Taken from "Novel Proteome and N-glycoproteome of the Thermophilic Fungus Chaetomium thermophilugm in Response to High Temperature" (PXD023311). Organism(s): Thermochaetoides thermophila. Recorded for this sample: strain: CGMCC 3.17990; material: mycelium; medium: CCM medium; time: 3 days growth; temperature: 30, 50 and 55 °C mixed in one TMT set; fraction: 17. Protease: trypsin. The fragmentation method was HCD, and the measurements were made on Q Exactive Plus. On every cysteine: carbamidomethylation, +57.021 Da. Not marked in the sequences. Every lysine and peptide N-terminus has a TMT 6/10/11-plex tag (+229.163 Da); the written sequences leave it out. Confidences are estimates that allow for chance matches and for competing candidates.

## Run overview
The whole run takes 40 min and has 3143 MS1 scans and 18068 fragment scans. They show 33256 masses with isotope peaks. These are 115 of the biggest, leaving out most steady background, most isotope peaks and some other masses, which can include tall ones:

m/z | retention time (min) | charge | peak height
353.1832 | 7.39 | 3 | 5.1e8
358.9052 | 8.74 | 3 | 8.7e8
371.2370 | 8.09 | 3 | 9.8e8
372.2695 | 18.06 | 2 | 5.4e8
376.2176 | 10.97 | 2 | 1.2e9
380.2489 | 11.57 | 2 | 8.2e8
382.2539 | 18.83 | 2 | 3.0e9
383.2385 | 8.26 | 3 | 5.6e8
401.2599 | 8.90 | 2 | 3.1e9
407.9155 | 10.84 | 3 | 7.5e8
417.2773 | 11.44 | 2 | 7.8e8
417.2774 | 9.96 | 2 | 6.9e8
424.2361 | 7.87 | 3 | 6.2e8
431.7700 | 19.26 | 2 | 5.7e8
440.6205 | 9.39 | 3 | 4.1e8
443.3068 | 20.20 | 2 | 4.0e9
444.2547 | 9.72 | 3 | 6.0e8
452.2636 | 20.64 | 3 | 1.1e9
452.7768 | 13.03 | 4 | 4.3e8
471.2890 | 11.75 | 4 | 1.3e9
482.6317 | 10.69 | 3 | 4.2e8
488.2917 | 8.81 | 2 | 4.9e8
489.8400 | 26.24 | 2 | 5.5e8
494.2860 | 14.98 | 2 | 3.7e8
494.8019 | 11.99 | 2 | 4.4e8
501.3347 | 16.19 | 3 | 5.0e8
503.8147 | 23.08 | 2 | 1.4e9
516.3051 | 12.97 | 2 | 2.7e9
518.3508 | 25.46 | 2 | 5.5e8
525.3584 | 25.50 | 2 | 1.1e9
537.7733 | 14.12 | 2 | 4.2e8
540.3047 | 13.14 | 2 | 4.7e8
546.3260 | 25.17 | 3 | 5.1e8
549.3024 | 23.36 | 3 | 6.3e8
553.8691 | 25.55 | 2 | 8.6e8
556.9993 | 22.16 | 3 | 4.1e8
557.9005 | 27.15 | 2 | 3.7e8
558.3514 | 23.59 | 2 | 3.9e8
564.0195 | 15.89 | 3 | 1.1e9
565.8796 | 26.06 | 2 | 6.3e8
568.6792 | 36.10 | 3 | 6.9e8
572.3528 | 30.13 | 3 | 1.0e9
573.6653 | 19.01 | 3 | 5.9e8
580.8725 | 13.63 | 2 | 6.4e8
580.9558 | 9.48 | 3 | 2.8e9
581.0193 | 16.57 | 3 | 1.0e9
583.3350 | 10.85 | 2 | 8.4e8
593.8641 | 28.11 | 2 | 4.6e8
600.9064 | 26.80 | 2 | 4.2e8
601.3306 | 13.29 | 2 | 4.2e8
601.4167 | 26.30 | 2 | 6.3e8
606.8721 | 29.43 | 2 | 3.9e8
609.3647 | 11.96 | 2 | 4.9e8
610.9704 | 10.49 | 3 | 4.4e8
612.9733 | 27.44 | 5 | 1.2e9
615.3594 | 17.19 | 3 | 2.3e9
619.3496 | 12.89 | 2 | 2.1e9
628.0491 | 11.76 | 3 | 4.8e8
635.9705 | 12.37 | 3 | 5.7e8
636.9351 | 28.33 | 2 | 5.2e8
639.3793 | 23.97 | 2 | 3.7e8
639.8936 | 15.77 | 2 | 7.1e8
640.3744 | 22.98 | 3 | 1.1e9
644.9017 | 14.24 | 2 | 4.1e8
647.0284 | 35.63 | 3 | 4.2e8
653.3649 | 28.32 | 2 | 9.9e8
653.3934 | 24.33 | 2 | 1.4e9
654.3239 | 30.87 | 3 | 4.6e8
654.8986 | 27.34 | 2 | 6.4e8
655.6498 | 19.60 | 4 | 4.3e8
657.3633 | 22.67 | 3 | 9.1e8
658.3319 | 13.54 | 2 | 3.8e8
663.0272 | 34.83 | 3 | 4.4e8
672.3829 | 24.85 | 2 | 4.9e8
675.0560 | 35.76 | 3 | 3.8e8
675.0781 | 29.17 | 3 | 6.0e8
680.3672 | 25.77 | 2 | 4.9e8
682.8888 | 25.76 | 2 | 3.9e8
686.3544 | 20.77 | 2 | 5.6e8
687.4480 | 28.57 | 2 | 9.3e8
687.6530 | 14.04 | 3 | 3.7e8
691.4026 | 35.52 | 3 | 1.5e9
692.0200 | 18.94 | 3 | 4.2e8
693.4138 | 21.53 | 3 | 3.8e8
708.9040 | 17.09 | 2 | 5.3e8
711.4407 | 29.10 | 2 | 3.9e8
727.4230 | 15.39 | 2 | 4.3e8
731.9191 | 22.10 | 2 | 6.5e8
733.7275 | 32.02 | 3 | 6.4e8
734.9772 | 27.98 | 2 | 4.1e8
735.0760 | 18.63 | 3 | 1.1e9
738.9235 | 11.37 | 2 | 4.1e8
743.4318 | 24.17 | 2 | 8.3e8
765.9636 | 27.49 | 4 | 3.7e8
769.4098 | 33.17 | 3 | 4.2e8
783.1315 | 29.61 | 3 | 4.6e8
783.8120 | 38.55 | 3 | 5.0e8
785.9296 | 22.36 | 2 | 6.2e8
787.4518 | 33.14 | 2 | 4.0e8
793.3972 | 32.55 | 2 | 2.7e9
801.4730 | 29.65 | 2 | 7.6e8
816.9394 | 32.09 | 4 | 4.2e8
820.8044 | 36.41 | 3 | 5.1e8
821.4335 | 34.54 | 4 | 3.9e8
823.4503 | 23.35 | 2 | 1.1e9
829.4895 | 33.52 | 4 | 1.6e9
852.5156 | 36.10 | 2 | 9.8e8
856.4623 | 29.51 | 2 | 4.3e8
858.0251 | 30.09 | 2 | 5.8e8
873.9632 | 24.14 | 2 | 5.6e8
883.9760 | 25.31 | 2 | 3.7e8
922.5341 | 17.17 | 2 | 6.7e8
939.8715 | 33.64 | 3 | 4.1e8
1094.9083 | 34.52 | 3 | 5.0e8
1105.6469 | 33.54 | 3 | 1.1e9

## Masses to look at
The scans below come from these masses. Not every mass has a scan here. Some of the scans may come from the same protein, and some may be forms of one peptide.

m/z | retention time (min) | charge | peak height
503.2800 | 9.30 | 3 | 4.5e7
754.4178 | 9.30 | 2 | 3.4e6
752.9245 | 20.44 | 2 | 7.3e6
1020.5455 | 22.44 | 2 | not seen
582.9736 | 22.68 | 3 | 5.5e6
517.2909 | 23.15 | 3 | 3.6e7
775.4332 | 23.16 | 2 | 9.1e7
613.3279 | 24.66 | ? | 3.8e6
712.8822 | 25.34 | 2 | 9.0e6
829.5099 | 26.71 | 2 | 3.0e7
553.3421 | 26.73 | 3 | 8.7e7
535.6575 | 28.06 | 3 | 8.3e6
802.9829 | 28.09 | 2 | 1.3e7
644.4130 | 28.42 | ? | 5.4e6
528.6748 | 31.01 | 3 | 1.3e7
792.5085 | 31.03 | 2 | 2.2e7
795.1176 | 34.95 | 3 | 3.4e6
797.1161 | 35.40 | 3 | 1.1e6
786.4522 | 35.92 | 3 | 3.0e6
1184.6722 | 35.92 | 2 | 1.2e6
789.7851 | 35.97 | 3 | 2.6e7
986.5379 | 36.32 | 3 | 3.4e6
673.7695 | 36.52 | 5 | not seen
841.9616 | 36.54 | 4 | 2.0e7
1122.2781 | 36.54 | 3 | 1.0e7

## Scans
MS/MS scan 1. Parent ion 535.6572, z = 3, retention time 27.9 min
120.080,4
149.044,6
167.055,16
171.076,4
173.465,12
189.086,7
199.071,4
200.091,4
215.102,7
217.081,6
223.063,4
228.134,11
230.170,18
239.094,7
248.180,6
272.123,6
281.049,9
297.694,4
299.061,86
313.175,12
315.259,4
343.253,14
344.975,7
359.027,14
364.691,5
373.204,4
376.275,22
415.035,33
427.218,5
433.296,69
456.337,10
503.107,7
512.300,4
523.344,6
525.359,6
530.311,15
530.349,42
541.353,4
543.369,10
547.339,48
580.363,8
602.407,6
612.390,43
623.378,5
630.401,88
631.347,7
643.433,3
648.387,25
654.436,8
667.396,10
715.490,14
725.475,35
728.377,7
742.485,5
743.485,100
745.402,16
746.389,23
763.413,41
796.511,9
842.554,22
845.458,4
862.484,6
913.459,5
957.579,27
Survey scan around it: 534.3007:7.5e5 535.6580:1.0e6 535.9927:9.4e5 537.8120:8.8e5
Annotated peaks:
y1	376.275
y2	433.296
y3	547.339
y4	648.387
y5	763.413
y6	862.484
b1	343.253
b2	456.337
b3	543.369
b4	630.401
b5	743.485
b6	842.554
b7	957.579
y3-NH3	530.311
y5-H2O	745.402
y5-NH3	746.389
y5-H2O 2+	373.204
y6-NH3	845.458
b3-H2O	525.359
b4-H2O	612.390
b5-H2O	725.475
a1	315.259
a4	602.407
a5	715.490
int. DT-CO	189.086
int. DT-H2O	199.071
int. VD	215.102
int. DT	217.081
intact tag	230.170
Possible sequences:
1. ILSSLVDTNGK 0.99

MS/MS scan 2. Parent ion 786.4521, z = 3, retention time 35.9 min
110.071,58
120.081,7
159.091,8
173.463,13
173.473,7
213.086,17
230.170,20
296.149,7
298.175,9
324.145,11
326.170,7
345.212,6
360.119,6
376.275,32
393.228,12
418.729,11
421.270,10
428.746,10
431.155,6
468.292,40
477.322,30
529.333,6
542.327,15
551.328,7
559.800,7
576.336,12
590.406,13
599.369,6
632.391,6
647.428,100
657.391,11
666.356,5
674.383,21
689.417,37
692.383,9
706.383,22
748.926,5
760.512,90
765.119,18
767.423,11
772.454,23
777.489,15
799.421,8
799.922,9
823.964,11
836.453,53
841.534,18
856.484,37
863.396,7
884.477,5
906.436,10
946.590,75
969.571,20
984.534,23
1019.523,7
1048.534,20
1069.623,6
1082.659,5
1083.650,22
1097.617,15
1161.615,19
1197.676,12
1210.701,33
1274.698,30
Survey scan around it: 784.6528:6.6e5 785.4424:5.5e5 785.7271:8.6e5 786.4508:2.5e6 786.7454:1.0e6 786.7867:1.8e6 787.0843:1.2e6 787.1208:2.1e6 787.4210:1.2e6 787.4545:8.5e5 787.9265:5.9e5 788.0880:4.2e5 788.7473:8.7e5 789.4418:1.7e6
Annotated peaks:
y1	376.275
y2	477.322
y3	590.406
y4	647.428
y5	760.512
y6	946.590
y7	1083.650
y7 2+	542.327
b3	576.336
b4	689.417
b5	836.453
b7	1048.534
b8	1161.615
b9	1274.698
b10 2+	706.383
b11 2+	799.421
b13 2+	884.477
b5-CH4SO	772.454
b7-CH4SO	984.534
b8-CH4SO	1097.617
b9-CH4SO	1210.701
precursor-CH4SO 3+	765.119
int. PD	213.086
int. HW-CO	296.149
int. HW	324.145
int. PDI	326.170
int. M(ox)PD	360.119
Imm-H	110.071
Imm-F	120.081
Imm-W	159.091
intact tag	230.170
b11 2+ isotope	799.922
Possible sequences:
1. FQALM(ox)PDILHWLGITK 0.99

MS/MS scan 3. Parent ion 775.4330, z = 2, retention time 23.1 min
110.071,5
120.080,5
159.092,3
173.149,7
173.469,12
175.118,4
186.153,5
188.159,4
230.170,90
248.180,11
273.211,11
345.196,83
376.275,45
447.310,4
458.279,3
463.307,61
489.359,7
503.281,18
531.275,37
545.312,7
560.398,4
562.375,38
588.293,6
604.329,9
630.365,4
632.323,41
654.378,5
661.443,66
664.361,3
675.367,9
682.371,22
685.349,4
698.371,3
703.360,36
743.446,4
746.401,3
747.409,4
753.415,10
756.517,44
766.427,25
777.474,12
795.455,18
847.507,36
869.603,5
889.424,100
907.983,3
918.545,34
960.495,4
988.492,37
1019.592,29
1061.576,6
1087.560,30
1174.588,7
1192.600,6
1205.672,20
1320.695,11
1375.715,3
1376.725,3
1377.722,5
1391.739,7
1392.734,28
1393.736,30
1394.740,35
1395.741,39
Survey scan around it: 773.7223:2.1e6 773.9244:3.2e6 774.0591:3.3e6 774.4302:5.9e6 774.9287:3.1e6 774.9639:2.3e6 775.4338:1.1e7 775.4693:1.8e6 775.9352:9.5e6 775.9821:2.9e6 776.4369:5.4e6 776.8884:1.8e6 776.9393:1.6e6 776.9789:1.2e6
Annotated peaks:
y1	376.275
y2	463.307
y3	562.375
y4	661.443
y6	847.507
y7	918.545
y8	1019.592
y9	1205.672
b1	345.196
b2	531.275
b3	632.323
b4	703.360
b6	889.424
b7	988.492
b8	1087.560
b9	1174.588
b4-H2O	685.349
a2	503.281
a3	604.329
a4	675.367
a7	960.495
precursor-H2O 2+	766.427
Imm-W	159.092
intact tag	230.170
Possible sequences:
1. DWTAADVVSK 0.99

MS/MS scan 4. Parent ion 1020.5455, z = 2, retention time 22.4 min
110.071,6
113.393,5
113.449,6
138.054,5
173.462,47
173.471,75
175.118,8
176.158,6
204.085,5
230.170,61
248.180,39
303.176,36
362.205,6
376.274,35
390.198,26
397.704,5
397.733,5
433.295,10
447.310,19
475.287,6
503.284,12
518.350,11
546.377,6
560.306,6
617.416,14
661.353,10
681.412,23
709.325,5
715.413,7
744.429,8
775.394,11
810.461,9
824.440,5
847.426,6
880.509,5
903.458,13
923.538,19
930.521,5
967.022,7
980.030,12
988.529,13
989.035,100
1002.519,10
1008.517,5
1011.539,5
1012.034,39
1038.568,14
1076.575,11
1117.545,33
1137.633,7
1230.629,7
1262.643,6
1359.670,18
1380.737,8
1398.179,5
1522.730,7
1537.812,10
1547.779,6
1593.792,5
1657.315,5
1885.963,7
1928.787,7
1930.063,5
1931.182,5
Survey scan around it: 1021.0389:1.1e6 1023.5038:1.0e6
Annotated peaks:
y1	376.274
y2	447.310
y3	518.350
y4	681.412
y5	810.461
y6	923.538
y7	1038.568
y8	1137.633
y12	1537.812
b1	390.198
b2	503.284
b3	560.306
b4	661.353
b5	775.394
b6	903.458
b7	1002.519
b8	1117.545
b9	1230.629
b10	1359.670
b11	1522.730
b12	1593.792
a1	362.205
a2	475.287
precursor-H2O 2+	1011.539
precursor-NH3 2+	1012.034
intact tag	230.170
Possible sequences:
1. CIGTNQVDLEYAAK 0.99

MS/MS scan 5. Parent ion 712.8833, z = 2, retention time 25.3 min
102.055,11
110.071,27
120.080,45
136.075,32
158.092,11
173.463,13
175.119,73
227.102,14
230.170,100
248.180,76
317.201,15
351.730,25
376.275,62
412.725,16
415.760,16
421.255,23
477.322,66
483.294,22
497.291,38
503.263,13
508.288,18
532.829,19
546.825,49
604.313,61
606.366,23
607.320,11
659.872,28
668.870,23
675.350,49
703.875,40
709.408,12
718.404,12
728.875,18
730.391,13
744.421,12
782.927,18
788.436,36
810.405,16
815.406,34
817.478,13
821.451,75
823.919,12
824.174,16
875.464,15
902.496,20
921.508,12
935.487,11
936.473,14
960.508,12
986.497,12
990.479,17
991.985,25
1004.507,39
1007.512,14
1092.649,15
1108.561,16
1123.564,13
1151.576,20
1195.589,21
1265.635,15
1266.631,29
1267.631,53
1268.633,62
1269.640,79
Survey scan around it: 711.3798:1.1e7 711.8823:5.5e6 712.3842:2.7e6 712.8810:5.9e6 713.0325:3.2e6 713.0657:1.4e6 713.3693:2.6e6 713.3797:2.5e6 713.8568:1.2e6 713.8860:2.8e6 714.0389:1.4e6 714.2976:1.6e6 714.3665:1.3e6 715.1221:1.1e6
Annotated peaks:
y1	175.119
y3	421.255
y7	821.451
y8	936.473
y9	1007.512
y10	1108.561
b1	317.201
b4	604.313
b5	675.350
b6	788.436
b7	875.464
b8	1004.507
b9	1151.576
y1-NH3	158.092
y9-NH3	990.479
b8-H2O	986.497
precursor-H2O 2+	703.875
Imm-E	102.055
Imm-F	120.080
intact tag	230.170
Possible sequences:
1. STADAISEFVR 0.99

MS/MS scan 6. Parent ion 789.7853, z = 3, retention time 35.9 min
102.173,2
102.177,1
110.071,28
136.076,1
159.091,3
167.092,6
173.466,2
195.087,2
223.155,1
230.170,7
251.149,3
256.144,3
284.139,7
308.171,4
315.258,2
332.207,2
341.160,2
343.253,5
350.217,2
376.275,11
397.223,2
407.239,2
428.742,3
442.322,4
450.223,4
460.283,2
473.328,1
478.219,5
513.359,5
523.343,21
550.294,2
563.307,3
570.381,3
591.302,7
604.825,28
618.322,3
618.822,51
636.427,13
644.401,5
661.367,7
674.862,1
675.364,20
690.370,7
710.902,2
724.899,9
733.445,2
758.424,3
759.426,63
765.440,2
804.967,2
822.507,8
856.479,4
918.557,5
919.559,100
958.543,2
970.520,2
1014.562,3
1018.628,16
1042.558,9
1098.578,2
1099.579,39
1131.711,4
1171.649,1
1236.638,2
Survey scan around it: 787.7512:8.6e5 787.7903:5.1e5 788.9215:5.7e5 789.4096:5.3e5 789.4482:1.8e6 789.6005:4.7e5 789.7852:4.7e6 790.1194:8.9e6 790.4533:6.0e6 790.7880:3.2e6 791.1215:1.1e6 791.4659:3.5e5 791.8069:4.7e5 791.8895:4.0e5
Annotated peaks:
y1	376.275
y2	523.343
y3	636.427
y4	822.507
y5	919.559
y5 2+	460.283
y6	1018.628
y7	1131.711
y11 2+	804.967
b1	343.253
b2	442.322
b3	513.359
b4	644.401
b5	759.426
b6	856.479
b7	1042.558
b8	1099.579
b9	1236.638
b9 2+	618.822
b10 2+	675.364
b11 2+	724.899
a1	315.258
a7	1014.562
int. GH-CO	167.092
int. GH	195.087
int. HL-CO	223.155
int. HL	251.149
int. PW-CO	256.144
int. PW	284.139
int. GHL	308.171
int. PWG	341.160
int. HLV	350.217
int. PWI	397.223
int. GHLV	407.239
int. PWGH	478.219
int. PWGHL	591.302
int. PWGHLV	690.370
Imm-H	110.071
Imm-W	159.091
intact tag	230.170
Possible sequences:
1. IVAMDPWGHLVPWIFK 0.99

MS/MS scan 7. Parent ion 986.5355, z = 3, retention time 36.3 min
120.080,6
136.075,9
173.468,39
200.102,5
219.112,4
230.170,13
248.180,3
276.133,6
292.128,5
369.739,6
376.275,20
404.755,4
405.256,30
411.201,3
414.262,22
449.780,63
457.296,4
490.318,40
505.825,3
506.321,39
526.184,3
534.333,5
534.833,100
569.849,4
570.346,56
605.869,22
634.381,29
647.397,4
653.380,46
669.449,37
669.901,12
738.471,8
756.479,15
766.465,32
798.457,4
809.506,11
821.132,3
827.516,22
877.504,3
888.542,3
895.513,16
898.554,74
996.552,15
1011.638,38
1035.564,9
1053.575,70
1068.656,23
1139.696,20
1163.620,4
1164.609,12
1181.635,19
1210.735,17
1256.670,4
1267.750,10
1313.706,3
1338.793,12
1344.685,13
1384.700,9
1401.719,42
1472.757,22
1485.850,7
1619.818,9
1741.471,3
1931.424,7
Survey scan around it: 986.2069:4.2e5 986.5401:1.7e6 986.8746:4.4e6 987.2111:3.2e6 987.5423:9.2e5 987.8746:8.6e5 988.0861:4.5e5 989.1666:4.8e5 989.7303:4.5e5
Annotated peaks:
y1	376.275
y2	490.318
y3	653.380
y4	766.465
y5	895.513
y6	996.552
y7	1053.575
y8	1181.635
y9	1344.685
y10	1401.719
y11	1472.757
y12	1619.818
b2	457.296
b4	669.449
b5	756.479
b6	827.516
b7	898.554
b8	1011.638
b9	1068.656
b10	1139.696
b11	1210.735
b12	1267.750
b13	1338.793
b14	1485.850
y5-H2O	877.504
y7-H2O	1035.564
y8-H2O	1163.620
y8-NH3	1164.609
y10-NH3	1384.700
b5-H2O	738.471
b6-H2O	809.506
int. GAA	200.102
int. AF	219.112
int. GAF	276.133
int. YQ	292.128
Imm-F	120.080
Imm-Y	136.075
intact tag	230.170
Possible sequences:
1. NLLVSAALGAAGAFAGYQGTELYNK 0.90

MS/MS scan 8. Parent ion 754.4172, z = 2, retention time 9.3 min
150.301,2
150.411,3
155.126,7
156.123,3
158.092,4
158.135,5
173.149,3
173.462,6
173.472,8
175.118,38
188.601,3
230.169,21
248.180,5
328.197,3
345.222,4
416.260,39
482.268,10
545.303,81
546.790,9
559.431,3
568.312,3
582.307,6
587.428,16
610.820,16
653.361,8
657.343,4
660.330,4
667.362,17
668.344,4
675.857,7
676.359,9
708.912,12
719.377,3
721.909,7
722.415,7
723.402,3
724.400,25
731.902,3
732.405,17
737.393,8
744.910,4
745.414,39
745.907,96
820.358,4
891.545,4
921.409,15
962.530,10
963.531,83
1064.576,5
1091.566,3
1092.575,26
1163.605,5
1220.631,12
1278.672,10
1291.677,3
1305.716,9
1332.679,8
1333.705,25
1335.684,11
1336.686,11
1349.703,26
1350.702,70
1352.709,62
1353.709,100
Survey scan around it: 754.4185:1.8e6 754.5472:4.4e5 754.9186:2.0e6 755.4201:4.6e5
Annotated peaks:
y1	175.118
y3	345.222
y4	416.260
y5	545.303
y6	660.330
y7	820.358
y8	921.409
b1	587.428
b4	963.531
b4 2+	482.268
b5	1092.575
b5 2+	546.790
b6	1163.605
b6 2+	582.307
b7	1220.631
b7 2+	610.820
b8	1333.705
b8 2+	667.362
y1-NH3	158.092
y3-NH3	328.197
a1	559.431
a5	1064.576
a8	1305.716
precursor-H2O 2+	745.414
precursor-NH3 2+	745.907
intact tag	230.169
Possible sequences:
1. KTCDEAGLR 0.99

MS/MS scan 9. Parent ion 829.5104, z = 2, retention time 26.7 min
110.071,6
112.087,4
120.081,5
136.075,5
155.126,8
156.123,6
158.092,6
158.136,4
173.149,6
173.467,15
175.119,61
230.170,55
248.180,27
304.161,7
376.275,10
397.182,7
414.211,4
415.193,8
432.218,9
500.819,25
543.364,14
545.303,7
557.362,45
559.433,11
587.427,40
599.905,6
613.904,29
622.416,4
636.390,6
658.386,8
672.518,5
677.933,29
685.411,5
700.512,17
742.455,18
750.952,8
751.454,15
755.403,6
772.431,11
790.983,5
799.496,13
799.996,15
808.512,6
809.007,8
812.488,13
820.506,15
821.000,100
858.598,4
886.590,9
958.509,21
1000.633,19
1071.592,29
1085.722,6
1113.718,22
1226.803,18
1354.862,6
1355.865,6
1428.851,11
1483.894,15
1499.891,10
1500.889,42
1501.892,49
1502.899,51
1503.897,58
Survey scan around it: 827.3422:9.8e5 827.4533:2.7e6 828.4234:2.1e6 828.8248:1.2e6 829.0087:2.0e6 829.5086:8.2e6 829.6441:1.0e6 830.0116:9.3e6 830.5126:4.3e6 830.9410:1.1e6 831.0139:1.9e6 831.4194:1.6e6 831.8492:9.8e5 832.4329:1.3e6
Annotated peaks:
y1	175.119
y2	304.161
y3	432.218
y4	545.303
y5	658.386
y6	772.431
y7	958.509
y8	1071.592
b1	587.427
b2	700.512
b3	886.590
b4	1000.633
b4 2+	500.819
b5	1113.718
b5 2+	557.362
b6	1226.803
b6 2+	613.904
b7	1354.862
b7 2+	677.933
b8	1483.894
b8 2+	742.455
y1-NH3	158.092
y3-H2O	414.211
y3-NH3	415.193
y6-NH3	755.403
a1	559.433
a2	672.518
a3	858.598
a5	1085.722
precursor-H2O 2+	820.506
precursor-NH3 2+	821.000
Imm-R-NH3	112.087
intact tag	230.170
b7 isotope	1355.865
Possible sequences:
1. KLWNLIQER 0.99

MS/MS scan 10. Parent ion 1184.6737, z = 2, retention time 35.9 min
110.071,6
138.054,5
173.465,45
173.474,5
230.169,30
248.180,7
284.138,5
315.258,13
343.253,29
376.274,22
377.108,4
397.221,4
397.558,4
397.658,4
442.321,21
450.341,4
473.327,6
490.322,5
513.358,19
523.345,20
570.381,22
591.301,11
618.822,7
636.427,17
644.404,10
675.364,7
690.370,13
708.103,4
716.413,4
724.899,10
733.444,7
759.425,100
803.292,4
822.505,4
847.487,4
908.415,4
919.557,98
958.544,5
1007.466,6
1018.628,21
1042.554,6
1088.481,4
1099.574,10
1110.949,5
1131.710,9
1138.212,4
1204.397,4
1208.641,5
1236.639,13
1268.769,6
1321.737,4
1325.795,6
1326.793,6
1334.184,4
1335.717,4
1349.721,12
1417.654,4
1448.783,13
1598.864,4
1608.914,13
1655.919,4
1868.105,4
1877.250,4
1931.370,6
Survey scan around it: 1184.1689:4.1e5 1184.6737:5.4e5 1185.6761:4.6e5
Annotated peaks:
y1	376.274
y2	523.345
y3	636.427
y4	822.505
y5	919.557
y6	1018.628
y7	1131.710
y8	1268.769
y9	1325.795
y11	1608.914
b1	343.253
b2	442.321
b3	513.358
b4	644.404
b5	759.425
b7	1042.554
b8	1099.574
b9	1236.639
b9 2+	618.822
b10	1349.721
b10 2+	675.364
b11	1448.783
b11 2+	724.899
a1	315.258
a9	1208.641
int. PW	284.138
int. PWI	397.221
int. PWGHL	591.301
int. PWGHLV	690.370
Imm-H	110.071
intact tag	230.169
y9 isotope	1326.793
Possible sequences:
1. IVAMDPWGHLVPWIFK with an M+1 precursor 0.99

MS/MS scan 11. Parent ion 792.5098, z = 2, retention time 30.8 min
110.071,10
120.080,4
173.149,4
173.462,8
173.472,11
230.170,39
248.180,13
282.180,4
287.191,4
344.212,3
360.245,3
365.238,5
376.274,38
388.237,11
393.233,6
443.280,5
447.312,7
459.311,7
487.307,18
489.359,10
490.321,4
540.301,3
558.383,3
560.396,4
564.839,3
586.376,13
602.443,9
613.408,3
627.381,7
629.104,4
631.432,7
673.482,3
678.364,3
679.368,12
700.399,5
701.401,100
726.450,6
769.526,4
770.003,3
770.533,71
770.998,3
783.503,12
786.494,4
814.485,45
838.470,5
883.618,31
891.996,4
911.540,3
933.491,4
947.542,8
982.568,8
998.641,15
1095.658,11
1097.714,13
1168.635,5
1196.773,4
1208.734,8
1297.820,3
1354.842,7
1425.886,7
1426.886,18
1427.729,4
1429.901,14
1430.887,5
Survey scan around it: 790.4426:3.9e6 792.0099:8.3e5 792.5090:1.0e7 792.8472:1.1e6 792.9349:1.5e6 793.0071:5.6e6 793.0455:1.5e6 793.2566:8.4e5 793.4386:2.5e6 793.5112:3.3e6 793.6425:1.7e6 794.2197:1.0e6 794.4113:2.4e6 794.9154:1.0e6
Annotated peaks:
y1	376.274
y2	489.359
y3	602.443
y4	673.482
y5	770.533
y6	883.618
y7	998.641
y8	1097.714
y9	1196.773
y10	1297.820
b1	287.191
b2	388.237
b3	487.307
b4	586.376
b5	701.401
b6	814.485
b7	911.540
b8	982.568
b9	1095.658
b10	1208.734
a2	360.245
a3	459.311
a4	558.383
a6	786.494
precursor-H2O 2+	783.503
int. IPA	282.180
intact tag	230.170
Possible sequences:
1. GTVVDIPALIK 0.99

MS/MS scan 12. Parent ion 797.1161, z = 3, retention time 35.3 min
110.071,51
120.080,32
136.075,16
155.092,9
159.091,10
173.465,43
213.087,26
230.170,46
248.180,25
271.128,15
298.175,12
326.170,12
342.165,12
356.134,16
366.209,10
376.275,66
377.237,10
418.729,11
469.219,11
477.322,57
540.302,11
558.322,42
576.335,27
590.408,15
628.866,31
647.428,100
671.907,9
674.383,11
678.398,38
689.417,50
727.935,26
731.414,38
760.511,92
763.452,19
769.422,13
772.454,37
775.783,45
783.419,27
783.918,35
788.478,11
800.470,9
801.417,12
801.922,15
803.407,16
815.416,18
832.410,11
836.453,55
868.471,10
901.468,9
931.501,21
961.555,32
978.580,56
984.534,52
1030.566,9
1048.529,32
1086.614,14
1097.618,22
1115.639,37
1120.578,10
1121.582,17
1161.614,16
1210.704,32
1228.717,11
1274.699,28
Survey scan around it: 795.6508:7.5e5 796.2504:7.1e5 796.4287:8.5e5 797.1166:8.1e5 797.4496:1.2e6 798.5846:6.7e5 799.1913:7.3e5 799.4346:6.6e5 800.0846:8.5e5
Compared with scan 2, the neutral mass is about 31.99 Da heavier. Recurring here: that scan's b7, b8, b9, y1, y2, y3, y4 and y5. Shifted by that mass, divided by the ion's charge: scan 2's b11 2+ to 815.416, y6 to 978.580, y7 to 1115.639, y7 2+ to 558.322.
Annotated peaks:
y1	376.275
y2	477.322
y3	590.408
y4	647.428
y5	760.511
y6	978.580
y7	1115.639
y7 2+	558.322
y8	1228.717
b1	377.237
b3	576.335
b4	689.417
b5	836.453
b7	1048.529
b8	1161.614
b9	1274.699
b11 2+	815.416
y6-NH3	961.555
y8-H2O	1210.704
b5-CH4SO	772.454
b7-CH4SO	984.534
b8-CH4SO	1097.618
precursor-CH4SO 3+	775.783
int. PD	213.087
int. PDI	326.170
int. HW(diox)	356.134
int. LHW(diox)	469.219
Imm-H	110.071
Imm-F	120.080
Imm-W	159.091
intact tag	230.170
Possible sequences:
1. FQALM(ox)PDILHW(diox)LGITK 0.90

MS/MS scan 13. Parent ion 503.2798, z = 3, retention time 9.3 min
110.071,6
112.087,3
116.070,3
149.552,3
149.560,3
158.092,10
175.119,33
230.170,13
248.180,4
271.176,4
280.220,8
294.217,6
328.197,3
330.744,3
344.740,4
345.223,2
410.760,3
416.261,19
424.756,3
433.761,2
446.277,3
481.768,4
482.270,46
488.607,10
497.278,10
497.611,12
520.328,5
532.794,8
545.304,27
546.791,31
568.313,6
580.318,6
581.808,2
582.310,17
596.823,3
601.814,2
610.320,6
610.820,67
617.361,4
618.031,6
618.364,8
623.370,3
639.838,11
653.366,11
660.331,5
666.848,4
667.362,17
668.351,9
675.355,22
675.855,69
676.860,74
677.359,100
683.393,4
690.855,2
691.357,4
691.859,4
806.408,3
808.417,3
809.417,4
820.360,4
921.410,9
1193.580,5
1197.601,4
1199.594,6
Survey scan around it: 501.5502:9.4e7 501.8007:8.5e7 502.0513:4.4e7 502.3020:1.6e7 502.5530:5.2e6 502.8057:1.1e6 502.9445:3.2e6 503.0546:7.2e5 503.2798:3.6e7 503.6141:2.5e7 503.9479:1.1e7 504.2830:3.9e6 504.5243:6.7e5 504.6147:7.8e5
Same neutral mass as scan 8, in a different charge state and at about the same time. The peaks in common include scan 8's b8 2+, y1, y3, y4, y5, y6, y7 and y8.
Annotated peaks:
y1	175.119
y3	345.223
y4	416.261
y5	545.304
y6	660.331
y7	820.360
y8	921.410
b1 2+	294.217
b2 2+	344.740
b3 2+	424.756
b4 2+	482.270
b5 2+	546.791
b6 2+	582.310
b7 2+	610.820
b8 2+	667.362
y1-NH3	158.092
y2-NH3	271.176
y3-NH3	328.197
b7-H2O 2+	601.814
precursor-H2O 3+	497.278
Imm-R-NH3	112.087
intact tag	230.170
precursor-H2O 3+ isotope	497.611
Possible sequences:
1. KTCDEAGLR 0.99

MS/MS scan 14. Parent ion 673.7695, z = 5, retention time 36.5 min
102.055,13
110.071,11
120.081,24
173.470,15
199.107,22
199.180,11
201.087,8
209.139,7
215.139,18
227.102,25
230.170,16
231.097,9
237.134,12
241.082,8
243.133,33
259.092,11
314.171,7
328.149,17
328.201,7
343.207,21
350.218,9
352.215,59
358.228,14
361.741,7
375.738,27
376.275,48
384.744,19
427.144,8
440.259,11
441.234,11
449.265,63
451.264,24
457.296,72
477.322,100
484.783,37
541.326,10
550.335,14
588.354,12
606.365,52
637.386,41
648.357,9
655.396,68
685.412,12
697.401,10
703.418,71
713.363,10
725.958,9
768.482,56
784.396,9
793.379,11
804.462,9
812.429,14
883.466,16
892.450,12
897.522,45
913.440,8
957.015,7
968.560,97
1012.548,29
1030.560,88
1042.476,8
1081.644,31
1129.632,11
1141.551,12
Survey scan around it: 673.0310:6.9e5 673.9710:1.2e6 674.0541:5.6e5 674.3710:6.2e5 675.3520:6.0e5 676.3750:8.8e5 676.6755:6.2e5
Annotated peaks:
y1	376.275
y2	477.322
y3	606.365
y4	703.418
y4 2+	352.215
y5	804.462
y7	1030.560
y8	1129.632
y15 2+	957.015
b1	358.228
b2	457.296
b4	655.396
b5	768.482
b6	897.522
b7	968.560
b8	1081.644
y3-H2O	588.354
y4-H2O	685.412
y4-H2O 2+	343.207
y7-H2O	1012.548
b4-H2O	637.386
int. PT	199.107
int. EA	201.087
int. HV-CO	209.139
int. TL	215.139
int. PE	227.102
int. ET	231.097
int. HV	237.134
int. EE-H2O	241.082
int. LE	243.133
int. EE	259.092
int. LEA	314.171
int. PET	328.149
int. LHV	350.218
int. PTLE	441.234
int. VTLH	451.264
Imm-E	102.055
Imm-H	110.071
Imm-F	120.081
intact tag	230.170
Possible sequences:
1. QVPTLEALLEEADFVTLHVPETPETK 0.99

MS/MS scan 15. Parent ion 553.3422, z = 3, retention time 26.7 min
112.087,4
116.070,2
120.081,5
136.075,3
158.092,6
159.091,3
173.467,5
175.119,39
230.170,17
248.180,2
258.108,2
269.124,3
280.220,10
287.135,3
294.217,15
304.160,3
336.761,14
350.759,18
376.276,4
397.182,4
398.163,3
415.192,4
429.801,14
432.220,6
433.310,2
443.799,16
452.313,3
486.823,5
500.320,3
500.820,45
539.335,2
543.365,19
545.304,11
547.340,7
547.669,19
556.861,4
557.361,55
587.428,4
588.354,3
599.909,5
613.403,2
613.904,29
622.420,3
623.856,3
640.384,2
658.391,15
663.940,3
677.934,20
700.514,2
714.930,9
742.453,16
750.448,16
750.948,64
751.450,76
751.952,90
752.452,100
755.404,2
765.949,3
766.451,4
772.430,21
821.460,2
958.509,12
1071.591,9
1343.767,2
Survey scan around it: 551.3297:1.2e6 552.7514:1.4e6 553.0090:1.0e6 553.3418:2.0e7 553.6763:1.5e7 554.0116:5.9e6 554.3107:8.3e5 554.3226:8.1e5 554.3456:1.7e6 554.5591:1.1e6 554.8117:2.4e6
Same neutral mass as scan 9, at another charge and at about the same time. Shared peaks include that scan's y1, y2, y3, y4, y5, y6, y7 and y8.
Annotated peaks:
y1	175.119
y2	304.160
y3	432.220
y4	545.304
y5	658.391
y6	772.430
y7	958.509
y8	1071.591
b1	587.428
b1 2+	294.217
b2	700.514
b2 2+	350.759
b3 2+	443.799
b4 2+	500.820
b5 2+	557.361
b6 2+	613.904
b7 2+	677.934
b8 2+	742.453
y1-NH3	158.092
y2-NH3	287.135
y3-NH3	415.192
y6-NH3	755.404
precursor-H2O 3+	547.340
precursor-NH3 3+	547.669
int. QE	258.108
Imm-R-NH3	112.087
Imm-W	159.091
intact tag	230.170
Possible sequences:
1. KLWNLIQER 0.99

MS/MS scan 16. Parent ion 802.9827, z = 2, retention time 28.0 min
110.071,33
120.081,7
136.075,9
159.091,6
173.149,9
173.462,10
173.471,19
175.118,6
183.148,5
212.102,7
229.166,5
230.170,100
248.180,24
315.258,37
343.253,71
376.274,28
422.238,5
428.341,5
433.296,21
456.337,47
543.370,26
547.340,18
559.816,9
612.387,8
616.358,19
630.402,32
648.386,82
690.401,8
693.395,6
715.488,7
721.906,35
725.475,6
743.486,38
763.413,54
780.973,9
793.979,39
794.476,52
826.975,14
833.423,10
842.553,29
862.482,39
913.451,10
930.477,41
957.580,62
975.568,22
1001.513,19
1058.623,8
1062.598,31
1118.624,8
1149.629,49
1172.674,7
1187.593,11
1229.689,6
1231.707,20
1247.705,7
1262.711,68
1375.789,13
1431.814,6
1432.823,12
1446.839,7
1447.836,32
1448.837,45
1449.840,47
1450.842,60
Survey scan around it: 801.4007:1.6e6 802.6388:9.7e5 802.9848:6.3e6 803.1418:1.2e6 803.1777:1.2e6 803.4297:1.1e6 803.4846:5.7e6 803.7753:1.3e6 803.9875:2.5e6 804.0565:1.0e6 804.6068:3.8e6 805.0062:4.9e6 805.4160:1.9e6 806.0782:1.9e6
The same neutral mass as scan 1, in a different charge state and at about the same time. Shared peaks include scan 1's b6, b7, y1, y2, y3, y4, y5 and y6.
Annotated peaks:
y1	376.274
y2	433.296
y3	547.340
y4	648.386
y5	763.413
y6	862.482
y7	975.568
y8	1062.598
y9	1149.629
y10	1262.711
b1	343.253
b2	456.337
b3	543.370
b4	630.402
b5	743.486
b6	842.553
b7	957.580
b8	1058.623
b9	1172.674
b10	1229.689
b4-H2O	612.387
b5-H2O	725.475
a1	315.258
a2	428.341
a5	715.488
precursor-H2O 2+	793.979
precursor-NH3 2+	794.476
intact tag	230.170
Possible sequences:
1. ILSSLVDTNGK 0.99

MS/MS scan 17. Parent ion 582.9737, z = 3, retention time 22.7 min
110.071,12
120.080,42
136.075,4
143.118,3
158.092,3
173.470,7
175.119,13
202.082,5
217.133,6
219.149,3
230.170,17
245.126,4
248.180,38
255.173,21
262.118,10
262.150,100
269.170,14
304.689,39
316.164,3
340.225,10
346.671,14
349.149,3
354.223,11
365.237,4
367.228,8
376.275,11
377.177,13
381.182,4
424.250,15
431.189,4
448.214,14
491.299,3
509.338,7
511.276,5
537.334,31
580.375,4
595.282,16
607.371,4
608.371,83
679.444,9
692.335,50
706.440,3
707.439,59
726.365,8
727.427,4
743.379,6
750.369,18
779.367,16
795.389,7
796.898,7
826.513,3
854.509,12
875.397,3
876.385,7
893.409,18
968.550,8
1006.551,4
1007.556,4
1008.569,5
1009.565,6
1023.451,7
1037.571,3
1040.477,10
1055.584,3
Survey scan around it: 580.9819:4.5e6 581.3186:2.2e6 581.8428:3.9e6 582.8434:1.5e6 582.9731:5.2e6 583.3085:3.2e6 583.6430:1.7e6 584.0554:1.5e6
Annotated peaks:
y1	175.119
y2	262.150
y3	377.177
y4	448.214
y5	595.282
y6	692.335
y6 2+	346.671
y7	779.367
y8	893.409
y9	1040.477
b1	367.228
b2	424.250
b3	537.334
b3 2+	269.170
b4	608.371
b4 2+	304.689
b5	707.439
b5 2+	354.223
b6	854.509
b7	968.550
b8	1055.584
b12 2+	743.379
y1-NH3	158.092
y2-NH3	245.126
y4-NH3	431.189
y7-H2O 2+	381.182
y8-H2O	875.397
y8-NH3	876.385
y9-NH3	1023.451
b8-H2O	1037.571
a3	509.338
a4	580.375
a5	679.444
a6	826.513
int. NS	202.082
int. FN	262.118
int. PFA	316.164
int. FNS	349.149
Imm-H	110.071
Imm-F	120.080
intact tag	230.170
Possible sequences:
1. HGIAVFNSPFAN(deam)SR 0.99

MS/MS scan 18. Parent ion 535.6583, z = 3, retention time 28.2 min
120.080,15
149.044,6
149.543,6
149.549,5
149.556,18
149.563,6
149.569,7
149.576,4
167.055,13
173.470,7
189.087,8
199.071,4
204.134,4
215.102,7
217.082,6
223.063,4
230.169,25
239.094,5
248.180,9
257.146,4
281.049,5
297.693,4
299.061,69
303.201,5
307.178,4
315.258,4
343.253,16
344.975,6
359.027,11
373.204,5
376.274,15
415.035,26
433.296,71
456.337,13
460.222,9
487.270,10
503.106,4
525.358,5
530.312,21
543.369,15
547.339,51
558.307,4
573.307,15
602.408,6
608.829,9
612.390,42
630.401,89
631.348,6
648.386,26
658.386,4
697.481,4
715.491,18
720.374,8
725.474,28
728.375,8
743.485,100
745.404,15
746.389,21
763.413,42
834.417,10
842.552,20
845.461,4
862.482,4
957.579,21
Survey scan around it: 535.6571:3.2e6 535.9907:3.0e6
Same neutral mass as scan 16, in a different charge state and at about the same time. Shared peaks include scan 16's b6, b7, y1, y2, y3, y4, y5 and y6.
Annotated peaks:
y1	376.274
y2	433.296
y3	547.339
y4	648.386
y5	763.413
y6	862.482
b1	343.253
b2	456.337
b3	543.369
b4	630.401
b5	743.485
b6	842.552
b7	957.579
y3-NH3	530.312
y5-H2O	745.404
y5-NH3	746.389
y5-H2O 2+	373.204
y6-NH3	845.461
b3-H2O	525.358
b4-H2O	612.390
b5-H2O	725.474
a1	315.258
a4	602.408
a5	715.491
int. DT-CO	189.087
int. DT-H2O	199.071
int. VD	215.102
int. DT	217.082
intact tag	230.169
Possible sequences:
1. ILSSLVDTNGK 0.99

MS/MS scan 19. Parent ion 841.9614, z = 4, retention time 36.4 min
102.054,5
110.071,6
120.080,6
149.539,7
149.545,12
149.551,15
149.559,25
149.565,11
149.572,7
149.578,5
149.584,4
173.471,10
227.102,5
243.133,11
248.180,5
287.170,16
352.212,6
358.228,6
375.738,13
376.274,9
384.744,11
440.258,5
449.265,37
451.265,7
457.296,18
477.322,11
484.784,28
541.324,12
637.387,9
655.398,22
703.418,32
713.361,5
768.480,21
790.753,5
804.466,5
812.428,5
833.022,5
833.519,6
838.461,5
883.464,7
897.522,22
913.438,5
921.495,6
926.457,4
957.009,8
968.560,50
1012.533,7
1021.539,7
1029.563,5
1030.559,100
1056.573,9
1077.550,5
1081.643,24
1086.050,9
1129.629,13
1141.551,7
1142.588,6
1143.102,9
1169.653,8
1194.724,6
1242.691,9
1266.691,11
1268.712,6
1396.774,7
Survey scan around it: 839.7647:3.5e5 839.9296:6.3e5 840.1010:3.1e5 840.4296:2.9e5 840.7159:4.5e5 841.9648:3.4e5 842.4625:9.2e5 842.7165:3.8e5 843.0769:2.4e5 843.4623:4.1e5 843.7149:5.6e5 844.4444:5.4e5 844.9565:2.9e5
Same neutral mass as scan 14, in a different charge state and at about the same time. The peaks in common include scan 14's y1, y2, y4, y4 2+, y5, y7, y8 and y15 2+.
Annotated peaks:
y1	376.274
y2	477.322
y4	703.418
y4 2+	352.212
y5	804.466
y7	1030.559
y8	1129.629
y9	1266.691
y14 2+	921.495
y15 2+	957.009
y16 2+	1021.539
y17 2+	1086.050
y18 2+	1142.588
b1	358.228
b2	457.296
b4	655.398
b5	768.480
b6	897.522
b7	968.560
b8	1081.643
b9	1194.724
y17-NH3 2+	1077.550
b4-H2O	637.387
int. PE	227.102
int. LE	243.133
int. VTLH	451.265
Imm-E	102.054
Imm-H	110.071
Imm-F	120.080
Possible sequences:
1. QVPTLEALLEEADFVTLHVPETPETK 0.99

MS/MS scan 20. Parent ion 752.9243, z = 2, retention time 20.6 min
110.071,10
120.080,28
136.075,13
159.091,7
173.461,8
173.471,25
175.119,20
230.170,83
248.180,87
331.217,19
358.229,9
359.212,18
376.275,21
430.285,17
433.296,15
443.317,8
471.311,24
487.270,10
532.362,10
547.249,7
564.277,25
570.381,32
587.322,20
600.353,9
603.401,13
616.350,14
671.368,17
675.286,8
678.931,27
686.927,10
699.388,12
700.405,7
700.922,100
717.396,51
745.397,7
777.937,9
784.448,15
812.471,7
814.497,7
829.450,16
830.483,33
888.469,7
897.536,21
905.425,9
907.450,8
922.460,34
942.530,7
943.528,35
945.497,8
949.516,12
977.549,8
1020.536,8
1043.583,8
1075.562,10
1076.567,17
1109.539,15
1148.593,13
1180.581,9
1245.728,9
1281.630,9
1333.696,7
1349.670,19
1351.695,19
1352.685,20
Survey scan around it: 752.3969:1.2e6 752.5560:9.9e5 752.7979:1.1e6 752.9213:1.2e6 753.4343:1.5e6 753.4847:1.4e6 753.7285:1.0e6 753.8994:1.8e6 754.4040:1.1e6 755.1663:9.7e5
Annotated peaks:
y1	376.275
y7	1075.562
b1	331.217
b2	430.285
intact tag	230.170
Possible sequences:
1. TVPNMDIEK 0.90

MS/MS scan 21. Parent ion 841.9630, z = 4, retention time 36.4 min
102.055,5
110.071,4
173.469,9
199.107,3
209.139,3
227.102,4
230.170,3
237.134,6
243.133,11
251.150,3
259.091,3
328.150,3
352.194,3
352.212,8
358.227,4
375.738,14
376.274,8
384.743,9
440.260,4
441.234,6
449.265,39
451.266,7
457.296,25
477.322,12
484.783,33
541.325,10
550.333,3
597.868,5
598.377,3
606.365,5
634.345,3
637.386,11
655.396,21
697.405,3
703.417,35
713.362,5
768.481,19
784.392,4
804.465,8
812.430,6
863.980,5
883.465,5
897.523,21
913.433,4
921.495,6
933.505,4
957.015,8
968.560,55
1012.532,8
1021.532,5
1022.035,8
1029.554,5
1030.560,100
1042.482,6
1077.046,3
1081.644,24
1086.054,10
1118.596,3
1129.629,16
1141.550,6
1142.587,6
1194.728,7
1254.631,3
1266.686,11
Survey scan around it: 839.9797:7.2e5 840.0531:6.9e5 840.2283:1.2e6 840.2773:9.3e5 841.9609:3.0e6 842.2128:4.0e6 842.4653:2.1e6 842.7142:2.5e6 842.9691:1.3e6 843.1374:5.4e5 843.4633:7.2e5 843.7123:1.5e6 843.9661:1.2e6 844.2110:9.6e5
Same precursor as scan 19 and at about the same time. The peaks in common include that scan's y7, y8, y9, y14 2+, y15 2+, y16 2+, y17 2+ and y18 2+.
Annotated peaks:
y1	376.274
y2	477.322
y3	606.365
y4	703.417
y4 2+	352.212
y5	804.465
y6	933.505
y7	1030.560
y8	1129.629
y9	1266.686
y13 2+	863.980
y14 2+	921.495
y15 2+	957.015
y16 2+	1021.532
y17 2+	1086.054
y18 2+	1142.587
b1	358.227
b2	457.296
b4	655.396
b5	768.481
b6	897.523
b7	968.560
b8	1081.644
b9	1194.728
b18 2+	1118.596
y17-H2O 2+	1077.046
b4-H2O	637.386
int. PT	199.107
int. HV-CO	209.139
int. PE	227.102
int. HV	237.134
int. LE	243.133
int. LH	251.150
int. EE	259.091
int. PET	328.150
int. PTLE	441.234
int. VTLH	451.266
Imm-E	102.055
Imm-H	110.071
intact tag	230.170
y16 2+ isotope	1022.035
Possible sequences:
1. QVPTLEALLEEADFVTLHVPETPETK 0.99

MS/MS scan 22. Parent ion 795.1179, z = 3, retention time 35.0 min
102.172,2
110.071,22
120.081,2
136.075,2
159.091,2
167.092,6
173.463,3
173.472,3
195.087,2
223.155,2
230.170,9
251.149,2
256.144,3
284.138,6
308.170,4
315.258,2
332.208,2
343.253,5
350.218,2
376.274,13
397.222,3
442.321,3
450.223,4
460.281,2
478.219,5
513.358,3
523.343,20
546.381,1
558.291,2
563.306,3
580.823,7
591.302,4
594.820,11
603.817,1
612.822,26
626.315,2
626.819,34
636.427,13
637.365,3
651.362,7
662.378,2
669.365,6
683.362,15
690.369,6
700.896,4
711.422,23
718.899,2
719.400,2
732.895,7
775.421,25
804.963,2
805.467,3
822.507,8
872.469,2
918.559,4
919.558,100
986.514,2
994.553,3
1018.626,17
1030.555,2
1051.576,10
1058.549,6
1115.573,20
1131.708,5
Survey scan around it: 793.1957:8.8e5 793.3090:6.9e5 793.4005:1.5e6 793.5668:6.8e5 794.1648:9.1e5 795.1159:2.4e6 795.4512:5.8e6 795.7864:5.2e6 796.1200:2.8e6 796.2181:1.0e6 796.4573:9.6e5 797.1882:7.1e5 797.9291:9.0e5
Compared with scan 6, the neutral mass is about 16.00 Da heavier. The peaks in common include that scan's y2, y3, y4, y5, y5 2+, y6, y7 and y11 2+. Moved by the same mass, divided by the ion's charge: scan 6's b5 to 775.421, b6 to 872.469, b7 to 1058.549, b8 to 1115.573, b9 2+ to 626.819.
Annotated peaks:
y1	376.274
y2	523.343
y3	636.427
y4	822.507
y5	919.558
y5 2+	460.281
y6	1018.626
y7	1131.708
y11 2+	804.963
b1	343.253
b2	442.321
b3	513.358
b5	775.421
b6	872.469
b7	1058.549
b8	1115.573
b9 2+	626.819
b10 2+	683.362
b11 2+	732.895
b5-CH4SO	711.422
b7-CH4SO	994.553
b8-CH4SO	1051.576
a1	315.258
a7	1030.555
int. GH-CO	167.092
int. GH	195.087
int. HL-CO	223.155
int. HL	251.149
int. PW-CO	256.144
int. PW	284.138
int. GHL	308.170
int. HLV	350.218
int. PWI	397.222
int. PWGH	478.219
int. PWGHL	591.302
int. PWGHLV	690.369
Imm-H	110.071
Imm-F	120.081
Imm-W	159.091
intact tag	230.170
y11 2+ isotope	805.467
Possible sequences:
1. IVAM(ox)DPWGHLVPWIFK 0.99

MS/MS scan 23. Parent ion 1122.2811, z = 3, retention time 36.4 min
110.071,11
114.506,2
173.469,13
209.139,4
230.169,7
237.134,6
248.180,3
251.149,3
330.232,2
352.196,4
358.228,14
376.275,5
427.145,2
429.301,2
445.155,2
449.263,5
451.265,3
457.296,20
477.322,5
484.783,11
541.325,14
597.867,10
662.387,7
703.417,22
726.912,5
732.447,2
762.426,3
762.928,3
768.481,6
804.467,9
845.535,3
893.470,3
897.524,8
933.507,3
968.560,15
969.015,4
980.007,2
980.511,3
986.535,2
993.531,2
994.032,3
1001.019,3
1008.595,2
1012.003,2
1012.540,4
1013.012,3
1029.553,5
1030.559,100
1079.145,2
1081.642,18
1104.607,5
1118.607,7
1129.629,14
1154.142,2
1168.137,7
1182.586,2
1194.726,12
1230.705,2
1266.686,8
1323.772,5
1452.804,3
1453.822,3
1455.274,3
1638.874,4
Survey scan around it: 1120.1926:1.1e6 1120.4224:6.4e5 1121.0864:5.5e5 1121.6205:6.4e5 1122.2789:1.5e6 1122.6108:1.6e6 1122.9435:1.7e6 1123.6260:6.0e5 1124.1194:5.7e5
The same neutral mass as scan 21, in a different charge state and at about the same time. The peaks in common include scan 21's y1, y2, y4, y5, y6, y7, y8 and y9.
Annotated peaks:
y1	376.275
y2	477.322
y4	703.417
y5	804.467
y6	933.507
y7	1030.559
y8	1129.629
y9	1266.686
b1	358.228
b2	457.296
b5	768.481
b6	897.524
b7	968.560
b8	1081.642
b9	1194.726
b10	1323.772
b11	1452.804
b13	1638.874
b18 2+	1118.607
b19 2+	1168.137
y7-H2O	1012.540
y16-NH3 2+	1013.012
a1	330.232
a2	429.301
int. HV-CO	209.139
int. HV	237.134
int. LH	251.149
int. TLH	352.196
int. EEAD	445.155
int. VTLH	451.265
Imm-H	110.071
intact tag	230.169
Possible sequences:
1. QVPTLEALLEEADFVTLHVPETPETK 0.99

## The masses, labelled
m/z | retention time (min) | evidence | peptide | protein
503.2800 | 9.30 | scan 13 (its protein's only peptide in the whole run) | KTCDEAGLR | Adenosine kinase (G0S4P9) (rests on one peptide)
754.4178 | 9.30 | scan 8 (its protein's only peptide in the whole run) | KTCDEAGLR | Adenosine kinase (G0S4P9) (rests on one peptide)
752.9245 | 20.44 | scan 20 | TVPNMDIEK | Glutamate carboxypeptidase-like protein (G0S9Y6)
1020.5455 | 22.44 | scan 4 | CIGTNQVDLEYAAK | 2-oxoglutarate reductase (G0S7G7)
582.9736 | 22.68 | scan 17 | HGIAVFNSPFAN(deam)SR | 2-oxoglutarate reductase (G0S7G7)
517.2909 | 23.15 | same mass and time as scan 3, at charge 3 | DWTAADVVSK | Isocitrate lyase (G0S0P9)
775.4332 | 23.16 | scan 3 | DWTAADVVSK | Isocitrate lyase (G0S0P9)
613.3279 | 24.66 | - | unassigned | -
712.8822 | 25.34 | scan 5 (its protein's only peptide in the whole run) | STADAISEFVR | SPX domain-containing protein (G0S006) (rests on one peptide)
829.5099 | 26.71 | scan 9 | KLWNLIQER | Isocitrate lyase (G0S0P9)
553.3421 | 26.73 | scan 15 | KLWNLIQER | Isocitrate lyase (G0S0P9)
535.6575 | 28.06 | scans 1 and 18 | ILSSLVDTNGK | Glutamate carboxypeptidase-like protein (G0S9Y6)
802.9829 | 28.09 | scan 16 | ILSSLVDTNGK | Glutamate carboxypeptidase-like protein (G0S9Y6)
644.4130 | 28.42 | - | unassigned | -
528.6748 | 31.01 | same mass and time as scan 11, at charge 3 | GTVVDIPALIK | 2-oxoglutarate reductase (G0S7G7)
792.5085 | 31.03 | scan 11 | GTVVDIPALIK | 2-oxoglutarate reductase (G0S7G7)
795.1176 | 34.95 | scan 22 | IVAM(ox)DPWGHLVPWIFK | Uncharacterized protein (G0S7T6)
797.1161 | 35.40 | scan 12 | FQALM(ox)PDILHW(diox)LGITK | Uncharacterized protein (G0S7T6)
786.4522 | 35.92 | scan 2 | FQALM(ox)PDILHWLGITK | Uncharacterized protein (G0S7T6)
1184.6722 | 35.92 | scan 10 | IVAMDPWGHLVPWIFK with an M+1 precursor | Uncharacterized protein (G0S7T6)
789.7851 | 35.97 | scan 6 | IVAMDPWGHLVPWIFK | Uncharacterized protein (G0S7T6)
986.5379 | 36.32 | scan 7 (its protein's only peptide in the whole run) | NLLVSAALGAAGAFAGYQGTELYNK | DUF3824 domain-containing protein (G0S0G7) (rests on one peptide)
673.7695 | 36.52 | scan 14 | QVPTLEALLEEADFVTLHVPETPETK | 2-oxoglutarate reductase (G0S7G7)
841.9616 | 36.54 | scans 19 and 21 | QVPTLEALLEEADFVTLHVPETPETK | 2-oxoglutarate reductase (G0S7G7)
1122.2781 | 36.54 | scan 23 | QVPTLEALLEEADFVTLHVPETPETK | 2-oxoglutarate reductase (G0S7G7)

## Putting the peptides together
- Scans 1, 16, 18 and 20: 2 peptides of Glutamate carboxypeptidase-like protein (CTHT_0040340, G0S9Y6, Chaetomium thermophilum). These scans cover residues 330-340 and 428-436 of its 560 residues.
- Scans 2, 6, 10, 12 and 22: 2 peptides of Uncharacterized protein (CTHT_0028760, G0S7T6, Chaetomium thermophilum). These scans cover residues 193-208 and 414-429 of its 500 residues.
- Scans 3, 9 and 15: 2 peptides of Isocitrate lyase (CTHT_0010800, G0S0P9, Chaetomium thermophilum). These scans cover residues 59-68 and 84-92 of its 566 residues.
- Scans 4, 11, 14, 17, 19, 21 and 23: 4 peptides of 2-oxoglutarate reductase (CTHT_0028080, G0S7G7, Chaetomium thermophilum). These scans cover residues 137-164, 247-272 and 295-305 of its 475 residues.